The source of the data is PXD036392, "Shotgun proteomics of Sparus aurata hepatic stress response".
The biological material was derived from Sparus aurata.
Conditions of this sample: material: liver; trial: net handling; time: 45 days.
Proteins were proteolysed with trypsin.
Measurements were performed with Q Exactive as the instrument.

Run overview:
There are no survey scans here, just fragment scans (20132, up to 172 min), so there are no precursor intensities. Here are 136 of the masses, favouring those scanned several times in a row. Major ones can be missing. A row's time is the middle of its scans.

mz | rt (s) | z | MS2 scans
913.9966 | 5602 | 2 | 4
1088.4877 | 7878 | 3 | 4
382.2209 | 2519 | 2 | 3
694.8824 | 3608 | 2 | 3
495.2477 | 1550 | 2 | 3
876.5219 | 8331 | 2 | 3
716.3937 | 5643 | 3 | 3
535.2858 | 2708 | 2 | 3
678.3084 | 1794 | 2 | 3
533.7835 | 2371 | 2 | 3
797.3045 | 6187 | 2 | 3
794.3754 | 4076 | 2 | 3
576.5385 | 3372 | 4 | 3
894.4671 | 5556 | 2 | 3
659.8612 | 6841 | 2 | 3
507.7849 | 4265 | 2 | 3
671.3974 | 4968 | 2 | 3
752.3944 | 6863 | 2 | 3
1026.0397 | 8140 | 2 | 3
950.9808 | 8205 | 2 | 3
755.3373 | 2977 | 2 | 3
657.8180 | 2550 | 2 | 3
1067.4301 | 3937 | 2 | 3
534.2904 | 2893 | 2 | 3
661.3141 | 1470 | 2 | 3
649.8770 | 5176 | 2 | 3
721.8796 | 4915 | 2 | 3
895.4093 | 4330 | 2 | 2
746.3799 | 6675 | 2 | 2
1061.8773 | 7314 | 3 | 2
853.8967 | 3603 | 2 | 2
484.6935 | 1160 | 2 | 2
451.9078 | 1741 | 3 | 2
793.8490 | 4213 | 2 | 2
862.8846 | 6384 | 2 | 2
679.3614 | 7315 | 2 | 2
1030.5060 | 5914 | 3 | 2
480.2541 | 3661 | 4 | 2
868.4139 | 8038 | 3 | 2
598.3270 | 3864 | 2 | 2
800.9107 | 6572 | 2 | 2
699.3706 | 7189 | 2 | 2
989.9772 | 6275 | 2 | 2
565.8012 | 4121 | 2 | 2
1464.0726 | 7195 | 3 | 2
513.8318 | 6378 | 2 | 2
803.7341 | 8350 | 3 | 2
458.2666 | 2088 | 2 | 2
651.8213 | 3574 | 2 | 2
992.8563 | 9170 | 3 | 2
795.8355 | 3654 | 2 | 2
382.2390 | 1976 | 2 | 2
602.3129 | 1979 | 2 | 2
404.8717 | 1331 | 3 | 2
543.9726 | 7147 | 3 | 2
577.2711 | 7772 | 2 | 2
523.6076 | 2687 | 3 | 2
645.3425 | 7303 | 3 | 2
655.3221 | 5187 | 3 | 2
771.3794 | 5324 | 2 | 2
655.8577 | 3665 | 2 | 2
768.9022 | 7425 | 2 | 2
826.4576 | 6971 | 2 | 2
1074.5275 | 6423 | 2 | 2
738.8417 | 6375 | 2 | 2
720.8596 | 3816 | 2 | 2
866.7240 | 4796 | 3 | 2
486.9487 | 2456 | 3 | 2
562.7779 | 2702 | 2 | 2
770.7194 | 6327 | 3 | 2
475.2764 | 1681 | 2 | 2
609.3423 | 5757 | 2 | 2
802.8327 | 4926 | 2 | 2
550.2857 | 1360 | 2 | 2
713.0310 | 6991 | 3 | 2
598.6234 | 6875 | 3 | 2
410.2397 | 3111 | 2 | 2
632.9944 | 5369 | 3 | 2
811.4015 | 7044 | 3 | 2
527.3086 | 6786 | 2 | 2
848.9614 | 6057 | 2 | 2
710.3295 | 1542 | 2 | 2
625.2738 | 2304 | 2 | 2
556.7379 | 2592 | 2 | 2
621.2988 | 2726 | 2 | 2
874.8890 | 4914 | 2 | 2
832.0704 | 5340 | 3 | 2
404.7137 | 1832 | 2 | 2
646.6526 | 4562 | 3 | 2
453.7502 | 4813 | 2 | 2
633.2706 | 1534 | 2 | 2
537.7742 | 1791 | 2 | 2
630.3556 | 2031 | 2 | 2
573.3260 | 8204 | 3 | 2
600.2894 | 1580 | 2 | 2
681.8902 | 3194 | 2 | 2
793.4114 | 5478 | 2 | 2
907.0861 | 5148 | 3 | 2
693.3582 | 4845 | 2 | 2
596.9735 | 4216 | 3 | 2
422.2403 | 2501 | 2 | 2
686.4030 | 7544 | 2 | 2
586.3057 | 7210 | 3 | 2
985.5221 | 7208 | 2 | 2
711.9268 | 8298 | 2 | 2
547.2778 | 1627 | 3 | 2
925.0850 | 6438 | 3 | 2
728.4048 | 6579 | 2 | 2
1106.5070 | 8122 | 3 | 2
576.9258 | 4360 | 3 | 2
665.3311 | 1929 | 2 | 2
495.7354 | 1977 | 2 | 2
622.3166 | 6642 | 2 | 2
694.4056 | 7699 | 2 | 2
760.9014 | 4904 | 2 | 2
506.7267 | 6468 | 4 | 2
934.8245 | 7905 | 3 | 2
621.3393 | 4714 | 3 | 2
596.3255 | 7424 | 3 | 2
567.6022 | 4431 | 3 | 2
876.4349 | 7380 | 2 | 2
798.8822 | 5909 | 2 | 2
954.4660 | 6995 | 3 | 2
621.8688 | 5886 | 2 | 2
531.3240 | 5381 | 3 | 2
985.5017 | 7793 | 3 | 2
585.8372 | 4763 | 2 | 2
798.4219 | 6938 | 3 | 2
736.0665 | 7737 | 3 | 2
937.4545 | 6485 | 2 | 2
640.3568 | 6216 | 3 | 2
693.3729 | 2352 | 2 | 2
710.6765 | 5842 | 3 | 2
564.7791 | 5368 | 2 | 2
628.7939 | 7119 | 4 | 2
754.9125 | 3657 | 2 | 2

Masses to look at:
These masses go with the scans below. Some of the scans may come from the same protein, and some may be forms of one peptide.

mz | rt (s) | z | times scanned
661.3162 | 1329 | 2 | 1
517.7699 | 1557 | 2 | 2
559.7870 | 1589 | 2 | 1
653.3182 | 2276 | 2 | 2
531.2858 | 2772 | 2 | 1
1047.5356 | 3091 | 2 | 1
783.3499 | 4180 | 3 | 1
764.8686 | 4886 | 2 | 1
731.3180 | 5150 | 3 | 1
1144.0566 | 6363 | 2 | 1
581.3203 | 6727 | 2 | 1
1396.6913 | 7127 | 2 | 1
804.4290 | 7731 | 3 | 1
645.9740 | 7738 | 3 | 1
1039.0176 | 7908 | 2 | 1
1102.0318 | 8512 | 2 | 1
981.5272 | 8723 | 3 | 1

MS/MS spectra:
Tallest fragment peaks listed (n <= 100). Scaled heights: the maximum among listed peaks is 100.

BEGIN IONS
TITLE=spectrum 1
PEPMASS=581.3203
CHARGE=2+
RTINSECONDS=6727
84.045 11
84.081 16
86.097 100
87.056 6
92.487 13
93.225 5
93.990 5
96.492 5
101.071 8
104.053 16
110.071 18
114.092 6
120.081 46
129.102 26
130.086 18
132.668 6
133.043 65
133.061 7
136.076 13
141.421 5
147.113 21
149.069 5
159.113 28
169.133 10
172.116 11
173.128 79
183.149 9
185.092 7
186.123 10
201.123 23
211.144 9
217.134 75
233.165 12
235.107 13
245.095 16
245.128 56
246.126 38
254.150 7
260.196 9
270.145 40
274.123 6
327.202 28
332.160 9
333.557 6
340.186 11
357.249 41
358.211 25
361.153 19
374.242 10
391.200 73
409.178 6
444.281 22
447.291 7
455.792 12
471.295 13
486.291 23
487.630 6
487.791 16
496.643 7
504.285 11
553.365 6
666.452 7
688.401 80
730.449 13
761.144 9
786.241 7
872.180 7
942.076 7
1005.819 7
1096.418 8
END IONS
Likeliest peptide: SLC(cam)IPFSPLK [0.99]
Assigned peaks: 84.081 Imm-K-NH3; 86.097 Imm-L/I; 120.081 Imm-F; 129.102 y1-H2O; 130.086 y1-NH3; 133.043 Imm-C(cam); 147.113 y1; 173.128 a2; 201.123 b2; 260.196 y2; 332.160 int PFS; 357.249 y3; 358.211 int IPF; 361.153 b3; 444.281 y4; 688.401 y6

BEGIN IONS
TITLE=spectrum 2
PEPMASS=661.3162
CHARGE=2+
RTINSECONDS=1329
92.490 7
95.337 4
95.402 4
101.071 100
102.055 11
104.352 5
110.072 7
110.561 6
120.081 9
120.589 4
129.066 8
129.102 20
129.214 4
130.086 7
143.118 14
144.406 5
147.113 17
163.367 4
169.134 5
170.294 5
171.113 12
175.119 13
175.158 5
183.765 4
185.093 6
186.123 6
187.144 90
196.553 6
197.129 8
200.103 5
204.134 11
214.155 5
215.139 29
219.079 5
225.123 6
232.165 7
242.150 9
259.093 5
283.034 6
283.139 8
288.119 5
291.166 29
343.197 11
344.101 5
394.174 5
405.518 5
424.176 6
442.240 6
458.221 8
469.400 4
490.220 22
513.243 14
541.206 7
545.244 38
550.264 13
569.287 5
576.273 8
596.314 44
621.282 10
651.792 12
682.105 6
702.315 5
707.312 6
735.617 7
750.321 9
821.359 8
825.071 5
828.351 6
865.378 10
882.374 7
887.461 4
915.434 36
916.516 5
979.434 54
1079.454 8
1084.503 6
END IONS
Likeliest peptide: TLQPGQM(ox)C(cam)VSGK [0.99]
Assigned peaks: 101.071 Imm-Q; 129.102 y1-H2O; 130.086 y1-NH3; 147.113 y1; 186.123 y2-H2O; 187.144 a2; 197.129 b2-H2O; 204.134 y2; 215.139 b2; 283.139 int QPG; 291.166 y3; 343.197 b3; 458.221 y9-CH4SO²⁺; 490.220 y9²⁺; 545.244 y10-H2O²⁺; 550.264 y5; 882.374 y8; 915.434 y9-CH4SO; 979.434 y9

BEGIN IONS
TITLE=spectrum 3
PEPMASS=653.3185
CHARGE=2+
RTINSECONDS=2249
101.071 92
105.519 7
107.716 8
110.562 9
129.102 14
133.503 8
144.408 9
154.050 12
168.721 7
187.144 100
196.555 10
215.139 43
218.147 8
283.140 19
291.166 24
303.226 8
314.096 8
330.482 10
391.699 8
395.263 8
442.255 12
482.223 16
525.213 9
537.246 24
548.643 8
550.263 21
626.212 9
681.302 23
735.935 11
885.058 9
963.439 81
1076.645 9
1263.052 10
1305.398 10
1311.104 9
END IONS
Against scan 2, this peptide measures about 16.00 Da lighter. Recurring here: scan 2's b2, y3 and y5. Shifted by that mass, divided by the ion's charge: scan 2's y9 to 963.439, y9²⁺ to 482.223.
Likeliest peptide: TLQPGQMC(cam)VSGK [0.90]
Assigned peaks: 101.071 Imm-Q; 129.102 y1-H2O; 187.144 a2; 215.139 b2; 283.140 int QPG; 291.166 y3; 482.223 y9²⁺; 537.246 y10-H2O²⁺; 550.263 y5; 681.302 y6; 963.439 y9

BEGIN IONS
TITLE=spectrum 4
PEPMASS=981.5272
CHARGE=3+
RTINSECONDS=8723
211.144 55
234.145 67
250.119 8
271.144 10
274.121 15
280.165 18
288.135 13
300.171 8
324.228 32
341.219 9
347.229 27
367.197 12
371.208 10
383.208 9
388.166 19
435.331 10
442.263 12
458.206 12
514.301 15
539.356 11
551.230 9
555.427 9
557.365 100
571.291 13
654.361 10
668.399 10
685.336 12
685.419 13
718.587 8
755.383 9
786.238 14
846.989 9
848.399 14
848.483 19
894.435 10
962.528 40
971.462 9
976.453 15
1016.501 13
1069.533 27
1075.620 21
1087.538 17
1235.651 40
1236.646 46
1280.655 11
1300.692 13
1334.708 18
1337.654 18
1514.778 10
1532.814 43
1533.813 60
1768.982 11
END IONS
Likeliest peptide: ITWLAETNSAPLLPTVC(cam)INYQPLISK [0.99]
Assigned peaks: 211.144 int PL; 234.145 y2; 274.121 int C(cam)I; 288.135 int TW; 300.171 int WL; 324.228 int PLL; 347.229 y3; 371.208 int WLA; 383.208 b3-H2O; 388.166 int C(cam)IN; 458.206 int PTVC(cam); 514.301 b4; 539.356 y5-H2O; 551.230 int C(cam)INY; 557.365 y5; 571.291 int PTVC(cam)I; 668.399 y6-NH3; 685.336 int PTVC(cam)IN; 685.419 y6; 848.483 y7; 962.528 y8; 1016.501 b9; 1069.533 b10-H2O; 1075.620 y9; 1087.538 b10; 1235.651 y10; 1236.646 y10 isotope; 1280.655 b12-NH3; 1334.708 y11; 1532.814 y13; 1533.813 y13 isotope

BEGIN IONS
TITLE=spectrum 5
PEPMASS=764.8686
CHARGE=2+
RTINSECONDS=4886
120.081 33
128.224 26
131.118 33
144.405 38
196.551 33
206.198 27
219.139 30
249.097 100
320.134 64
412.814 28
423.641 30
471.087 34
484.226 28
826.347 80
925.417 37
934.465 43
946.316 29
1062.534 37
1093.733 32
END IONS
Likeliest peptide: (pyro)-QHAFQNSWGITTR [0.90]
Assigned peaks: 120.081 Imm-F; 249.097 b2; 320.134 b3; 934.465 y8; 1062.534 y9

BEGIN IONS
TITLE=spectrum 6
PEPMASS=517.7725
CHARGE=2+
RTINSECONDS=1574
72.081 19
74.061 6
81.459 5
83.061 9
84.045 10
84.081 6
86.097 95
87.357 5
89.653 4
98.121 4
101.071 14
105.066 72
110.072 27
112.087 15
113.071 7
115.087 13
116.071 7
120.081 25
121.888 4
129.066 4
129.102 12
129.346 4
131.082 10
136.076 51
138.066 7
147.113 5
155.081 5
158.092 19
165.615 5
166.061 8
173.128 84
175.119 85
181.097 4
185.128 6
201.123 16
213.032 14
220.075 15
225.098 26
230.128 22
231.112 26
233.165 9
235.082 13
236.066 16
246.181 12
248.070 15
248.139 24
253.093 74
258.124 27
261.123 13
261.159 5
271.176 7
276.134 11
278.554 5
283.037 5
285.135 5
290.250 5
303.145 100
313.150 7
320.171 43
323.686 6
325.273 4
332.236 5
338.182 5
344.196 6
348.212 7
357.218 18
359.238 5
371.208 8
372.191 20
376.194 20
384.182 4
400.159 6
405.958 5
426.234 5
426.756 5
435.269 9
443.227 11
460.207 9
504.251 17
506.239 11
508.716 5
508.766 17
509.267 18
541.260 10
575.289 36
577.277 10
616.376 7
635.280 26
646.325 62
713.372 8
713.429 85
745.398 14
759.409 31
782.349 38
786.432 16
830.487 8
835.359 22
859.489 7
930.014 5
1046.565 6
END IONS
Likeliest peptide: QFIAAQGGSR [0.99]
Assigned peaks: 84.045 Imm-Q-NH3; 86.097 Imm-L/I; 101.071 a1; 112.087 Imm-R-NH3; 120.081 Imm-F; 158.092 y1-NH3; 175.119 y1; 248.139 a2; 258.124 b2-H2O; 276.134 b2; 371.208 b3-H2O; 372.191 b3-NH3; 376.194 y4; 443.227 b4-NH3; 504.251 y5; 508.766 prec-H2O²⁺; 509.267 prec-H2O²⁺ isotope; 575.289 y6; 646.325 y7; 759.409 y8
Further peaks fit a co-eluting peptide: YRPGTVALR (2+), giving 320.171 b2; 359.238 y3; 616.376 y6; 713.429 y7; 745.398 b7

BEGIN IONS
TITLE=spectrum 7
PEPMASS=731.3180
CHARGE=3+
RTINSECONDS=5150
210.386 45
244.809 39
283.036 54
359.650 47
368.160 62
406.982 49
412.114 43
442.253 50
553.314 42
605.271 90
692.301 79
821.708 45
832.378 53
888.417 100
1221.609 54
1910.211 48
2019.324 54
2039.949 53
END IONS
Likeliest peptide: GFYIC(cam)DQQYEPVSPNSC(cam)K [0.60]
Assigned peaks: 368.160 b3; 605.271 y5; 692.301 y6; 888.417 y8

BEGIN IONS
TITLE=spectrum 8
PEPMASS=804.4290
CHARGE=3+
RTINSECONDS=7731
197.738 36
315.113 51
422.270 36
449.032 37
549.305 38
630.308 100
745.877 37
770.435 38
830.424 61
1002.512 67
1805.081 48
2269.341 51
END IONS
Likeliest peptide: VAC(cam)LQVVIIPC(cam)GVTASLPEQEK [0.60]
Assigned peaks: 315.113 int PC(cam)G; 630.308 y5; 770.435 b7; 830.424 y7; 1002.512 y9

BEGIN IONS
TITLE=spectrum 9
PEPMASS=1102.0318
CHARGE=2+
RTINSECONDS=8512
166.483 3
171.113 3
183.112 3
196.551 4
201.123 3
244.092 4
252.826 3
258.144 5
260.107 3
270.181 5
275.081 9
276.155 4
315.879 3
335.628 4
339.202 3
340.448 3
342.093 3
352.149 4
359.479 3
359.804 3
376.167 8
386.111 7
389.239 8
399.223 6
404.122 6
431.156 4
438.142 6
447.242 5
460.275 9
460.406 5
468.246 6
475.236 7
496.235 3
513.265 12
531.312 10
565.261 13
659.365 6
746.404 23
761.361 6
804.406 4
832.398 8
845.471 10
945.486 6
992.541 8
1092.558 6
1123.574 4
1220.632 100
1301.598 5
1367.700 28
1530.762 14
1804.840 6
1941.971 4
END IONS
Likeliest peptide: LGVENC(cam)YFPMFVSQAALEK [0.99]
Assigned peaks: 171.113 b2; 244.092 int EN; 258.144 y2-H2O; 270.181 b3; 275.081 int NC(cam); 276.155 y2; 376.167 int FPM; 386.111 int ENC(cam)-H2O; 389.239 y3; 399.223 b4; 404.122 int ENC(cam); 438.142 int NC(cam)Y; 460.275 y4; 475.236 int PMFV; 496.235 b5-NH3; 513.265 b5; 531.312 y5; 659.365 y6; 746.404 y7; 845.471 y8; 992.541 y9; 1123.574 y10; 1220.632 y11; 1367.700 y12; 1530.762 y13; 1804.840 y15

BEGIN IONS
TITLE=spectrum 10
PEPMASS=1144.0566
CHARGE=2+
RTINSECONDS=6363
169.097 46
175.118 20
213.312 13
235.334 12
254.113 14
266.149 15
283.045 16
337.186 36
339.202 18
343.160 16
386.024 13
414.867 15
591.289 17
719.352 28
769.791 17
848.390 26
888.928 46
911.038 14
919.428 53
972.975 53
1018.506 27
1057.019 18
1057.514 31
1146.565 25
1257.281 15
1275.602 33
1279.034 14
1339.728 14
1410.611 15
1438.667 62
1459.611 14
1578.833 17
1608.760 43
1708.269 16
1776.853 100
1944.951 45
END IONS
Likeliest peptide: SSPAPAPAGLYEQVAEQGEMVR [0.99]
Assigned peaks: 169.097 int PA; 175.118 y1; 254.113 b3-H2O; 266.149 int PAP; 337.186 int PAPA; 339.202 int PAGL; 343.160 b4; 591.289 y5; 719.352 y6; 848.390 y7; 888.928 y16²⁺; 919.428 y8; 972.975 y18²⁺; 1018.506 y9; 1057.019 y20²⁺; 1057.514 y20²⁺ isotope; 1146.565 y10; 1275.602 y11; 1438.667 y12; 1608.760 y14; 1776.853 y16; 1944.951 y18

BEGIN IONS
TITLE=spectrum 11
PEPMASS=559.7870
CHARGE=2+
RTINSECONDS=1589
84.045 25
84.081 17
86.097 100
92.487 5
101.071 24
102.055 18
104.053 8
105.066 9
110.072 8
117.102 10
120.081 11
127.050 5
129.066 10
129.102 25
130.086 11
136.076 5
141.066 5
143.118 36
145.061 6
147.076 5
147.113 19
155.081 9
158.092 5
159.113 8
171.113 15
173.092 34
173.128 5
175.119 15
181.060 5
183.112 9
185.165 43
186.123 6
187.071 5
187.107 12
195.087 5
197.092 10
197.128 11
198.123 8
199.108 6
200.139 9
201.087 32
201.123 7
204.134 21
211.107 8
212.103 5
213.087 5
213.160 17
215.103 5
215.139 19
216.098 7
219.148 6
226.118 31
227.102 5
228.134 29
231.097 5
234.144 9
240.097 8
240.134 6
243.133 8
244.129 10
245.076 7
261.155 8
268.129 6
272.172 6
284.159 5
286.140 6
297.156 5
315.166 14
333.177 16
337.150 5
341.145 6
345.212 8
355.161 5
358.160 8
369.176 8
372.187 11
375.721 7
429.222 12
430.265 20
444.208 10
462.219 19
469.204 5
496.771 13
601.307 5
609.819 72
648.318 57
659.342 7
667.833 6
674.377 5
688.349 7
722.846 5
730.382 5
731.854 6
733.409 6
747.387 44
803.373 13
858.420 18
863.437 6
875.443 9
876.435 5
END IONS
Likeliest peptide: GSVQVSVEEGK [0.99]
Assigned peaks: 84.045 Imm-E-H2O; 84.081 Imm-K-NH3; 101.071 Imm-Q; 102.055 Imm-E; 127.050 b2-H2O; 129.102 y1-H2O; 130.086 y1-NH3; 145.061 b2; 147.113 y1; 186.123 y2-H2O; 187.107 y2-NH3; 204.134 y2; 226.118 b3-H2O; 244.129 b3; 315.166 y3-H2O; 333.177 y3; 355.161 b4-NH3; 358.160 int VEE; 372.187 b4; 429.222 y8-H2O²⁺; 444.208 y4-H2O; 462.219 y4; 648.318 y6; 747.387 y7; 858.420 y8-NH3; 875.443 y8

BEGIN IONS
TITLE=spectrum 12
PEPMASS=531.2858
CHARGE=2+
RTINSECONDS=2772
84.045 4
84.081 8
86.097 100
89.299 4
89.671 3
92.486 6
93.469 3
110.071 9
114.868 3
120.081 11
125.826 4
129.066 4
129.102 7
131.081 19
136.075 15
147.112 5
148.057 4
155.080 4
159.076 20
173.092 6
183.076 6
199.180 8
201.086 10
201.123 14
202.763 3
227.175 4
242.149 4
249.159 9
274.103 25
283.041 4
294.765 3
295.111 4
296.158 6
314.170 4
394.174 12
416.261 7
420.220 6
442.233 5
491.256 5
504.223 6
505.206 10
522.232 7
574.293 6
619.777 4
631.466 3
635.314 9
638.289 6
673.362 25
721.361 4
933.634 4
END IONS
Likeliest peptide: EALLIQC(cam)SK [0.99]
Assigned peaks: 84.045 Imm-E-H2O; 84.081 Imm-K-NH3; 86.097 Imm-L/I; 129.102 y1-H2O; 147.112 y1; 173.092 a2; 183.076 b2-H2O; 201.086 b2; 296.158 b3-H2O; 314.170 b3; 394.174 y3; 504.223 y4-H2O; 505.206 y4-NH3; 522.232 y4; 635.314 y5

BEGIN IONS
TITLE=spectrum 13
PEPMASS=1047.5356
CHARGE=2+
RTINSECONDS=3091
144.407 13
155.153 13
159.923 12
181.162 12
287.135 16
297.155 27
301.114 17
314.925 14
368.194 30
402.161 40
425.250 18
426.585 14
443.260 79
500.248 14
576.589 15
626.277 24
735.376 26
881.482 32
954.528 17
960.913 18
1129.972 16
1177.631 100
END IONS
Likeliest peptide: (pyro)-QITGQDYKPGAAPAQAAPAQK [0.60]
Assigned peaks: 287.135 int TGQ; 297.155 int PAQ; 301.114 int GQD; 368.194 int APAQ; 402.161 int TGQD; 425.250 y4-H2O; 443.260 y4; 626.277 b6; 881.482 y9; 1177.631 y13

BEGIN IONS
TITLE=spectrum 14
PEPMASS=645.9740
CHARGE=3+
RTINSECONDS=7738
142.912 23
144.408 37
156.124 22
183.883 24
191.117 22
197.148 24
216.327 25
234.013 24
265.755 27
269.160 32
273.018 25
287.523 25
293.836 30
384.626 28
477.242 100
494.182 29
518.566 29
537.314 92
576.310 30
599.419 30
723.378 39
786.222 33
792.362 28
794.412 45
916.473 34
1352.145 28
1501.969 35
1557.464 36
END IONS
Likeliest peptide: FAGGDYTTTVEAFVSASGR [0.60]
Assigned peaks: 191.117 a2; 477.242 y5; 576.310 y6; 723.378 y7; 794.412 y8

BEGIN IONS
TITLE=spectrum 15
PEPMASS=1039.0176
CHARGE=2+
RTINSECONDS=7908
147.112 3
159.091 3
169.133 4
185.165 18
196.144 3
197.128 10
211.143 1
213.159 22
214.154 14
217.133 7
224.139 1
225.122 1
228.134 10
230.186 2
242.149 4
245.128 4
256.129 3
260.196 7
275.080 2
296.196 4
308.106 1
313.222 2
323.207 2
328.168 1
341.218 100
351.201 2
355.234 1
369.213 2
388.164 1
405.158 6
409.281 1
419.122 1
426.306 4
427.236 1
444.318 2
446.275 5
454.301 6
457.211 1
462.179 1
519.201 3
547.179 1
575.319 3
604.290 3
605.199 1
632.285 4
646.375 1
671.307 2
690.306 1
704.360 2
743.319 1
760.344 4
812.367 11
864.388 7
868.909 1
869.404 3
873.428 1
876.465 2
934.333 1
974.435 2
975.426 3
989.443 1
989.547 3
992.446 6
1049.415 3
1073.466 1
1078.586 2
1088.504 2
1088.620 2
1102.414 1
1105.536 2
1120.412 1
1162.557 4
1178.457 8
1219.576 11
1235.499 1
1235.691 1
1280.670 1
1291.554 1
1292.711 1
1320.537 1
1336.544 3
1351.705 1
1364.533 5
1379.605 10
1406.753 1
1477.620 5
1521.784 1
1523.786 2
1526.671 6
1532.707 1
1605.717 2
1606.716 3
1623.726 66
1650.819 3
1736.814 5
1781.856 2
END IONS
Likeliest peptide: IVQIPFC(cam)GGIQC(cam)EEWIK [0.99]
Assigned peaks: 147.112 y1; 159.091 Imm-W; 185.165 a2; 211.143 int IP; 213.159 b2; 214.154 int QI-CO; 217.133 int PF-CO; 228.134 int VQ; 242.149 int QI; 245.128 int PF; 260.196 y2; 275.080 int C(cam)GG; 308.106 int FC(cam); 313.222 a3; 323.207 b3-H2O; 341.218 b3; 388.164 int C(cam)GGI; 405.158 int PFC(cam); 419.122 int C(cam)EE; 426.306 a4; 446.275 y3; 454.301 b4; 462.179 int PFC(cam)G; 519.201 int PFC(cam)GG; 547.179 int QC(cam)EE; 575.319 y4; 605.199 int C(cam)EEW; 632.285 int PFC(cam)GGI; 690.306 y11²⁺; 704.360 y5; 812.367 y13²⁺; 864.388 y6; 868.909 y14²⁺; 974.435 y7-H2O; 975.426 y7-NH3; 992.446 y7; 1088.504 y8-NH3; 1105.536 y8; 1162.557 y9; 1219.576 y10; 1379.605 y11; 1526.671 y12; 1605.717 y13-H2O; 1606.716 y13-H2O isotope; 1623.726 y13; 1736.814 y14

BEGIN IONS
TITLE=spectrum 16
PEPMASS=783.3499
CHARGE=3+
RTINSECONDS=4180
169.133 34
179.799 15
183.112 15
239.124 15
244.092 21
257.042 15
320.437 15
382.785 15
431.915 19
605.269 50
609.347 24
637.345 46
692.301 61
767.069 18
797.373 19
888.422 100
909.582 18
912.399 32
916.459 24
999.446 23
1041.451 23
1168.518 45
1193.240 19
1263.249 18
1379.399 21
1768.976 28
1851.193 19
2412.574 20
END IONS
Likeliest peptide: RGFYIC(cam)DQQYEPVSPNSC(cam)K [0.90]
Assigned peaks: 244.092 int DQ; 605.269 y5; 609.347 a5; 637.345 b5; 692.301 y6; 797.373 b6; 888.422 y8; 912.399 b7; 999.446 y9-H2O; 1168.518 b9

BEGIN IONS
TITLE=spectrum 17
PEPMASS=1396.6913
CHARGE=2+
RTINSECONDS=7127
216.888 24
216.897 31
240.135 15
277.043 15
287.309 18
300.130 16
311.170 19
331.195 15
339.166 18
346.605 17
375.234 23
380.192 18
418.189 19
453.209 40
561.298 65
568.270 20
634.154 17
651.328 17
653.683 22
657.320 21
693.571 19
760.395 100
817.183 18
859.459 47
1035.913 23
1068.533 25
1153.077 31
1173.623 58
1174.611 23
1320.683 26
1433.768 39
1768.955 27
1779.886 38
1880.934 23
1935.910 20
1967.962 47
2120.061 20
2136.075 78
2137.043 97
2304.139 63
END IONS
Likeliest peptide: AASTSAPAPASTSSGDLFSNIVAQGETVR [0.90]
Assigned peaks: 240.135 int APA; 375.234 y3; 418.189 b5; 561.298 y5; 568.270 b7-H2O; 657.320 b8; 760.395 y7; 859.459 y8; 1068.533 y21²⁺; 1173.623 y11; 1320.683 y12; 1433.768 y13; 1779.886 y17; 1880.934 y18; 1967.962 y19; 2136.075 y21; 2304.139 y23

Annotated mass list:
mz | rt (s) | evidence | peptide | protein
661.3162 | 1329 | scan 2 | TLQPGQM(ox)C(cam)VSGK | EPRS1
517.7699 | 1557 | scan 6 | QFIAAQGGSR | EPRS1
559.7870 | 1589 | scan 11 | GSVQVSVEEGK | EPRS1
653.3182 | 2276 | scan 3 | TLQPGQMC(cam)VSGK | EPRS1
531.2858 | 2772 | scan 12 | EALLIQC(cam)SK | EPRS1
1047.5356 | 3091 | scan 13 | (pyro)-QITGQDYKPGAAPAQAAPAQK (uncertain) | EPRS1, if the peptide is right
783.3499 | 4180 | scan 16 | RGFYIC(cam)DQQYEPVSPNSC(cam)K | EPRS1
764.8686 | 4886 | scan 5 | (pyro)-QHAFQNSWGITTR | EPRS1
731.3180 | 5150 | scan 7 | GFYIC(cam)DQQYEPVSPNSC(cam)K (uncertain) | EPRS1, if the peptide is right
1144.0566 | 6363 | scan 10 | SSPAPAPAGLYEQVAEQGEMVR | EPRS1
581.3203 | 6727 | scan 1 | SLC(cam)IPFSPLK | EPRS1
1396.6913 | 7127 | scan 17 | AASTSAPAPASTSSGDLFSNIVAQGETVR | EPRS1
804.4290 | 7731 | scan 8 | VAC(cam)LQVVIIPC(cam)GVTASLPEQEK (uncertain) | EPRS1, if the peptide is right
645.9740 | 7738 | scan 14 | FAGGDYTTTVEAFVSASGR (uncertain) | EPRS1, if the peptide is right
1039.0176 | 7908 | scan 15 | IVQIPFC(cam)GGIQC(cam)EEWIK | EPRS1
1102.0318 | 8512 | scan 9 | LGVENC(cam)YFPMFVSQAALEK | EPRS1
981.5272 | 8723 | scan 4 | ITWLAETNSAPLLPTVC(cam)INYQPLISK | EPRS1

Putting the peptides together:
- Scans 1, 2, 3, 4, 5, 6, 9, 10, 11, 12, 15, 16 and 17: 12 peptides of Bifunctional glutamate/proline--tRNA ligase (EPRS1, A0A671YUF6). These scans cover residues 25-35, 471-480, 612-637, 680-698, 746-774, 983-1004, 1234-1252, 1429-1441, 1484-1492, 1605-1621 and 1641-1662 of its 1675 residues. Scans 7, 8, 13 and 14 may belong here too.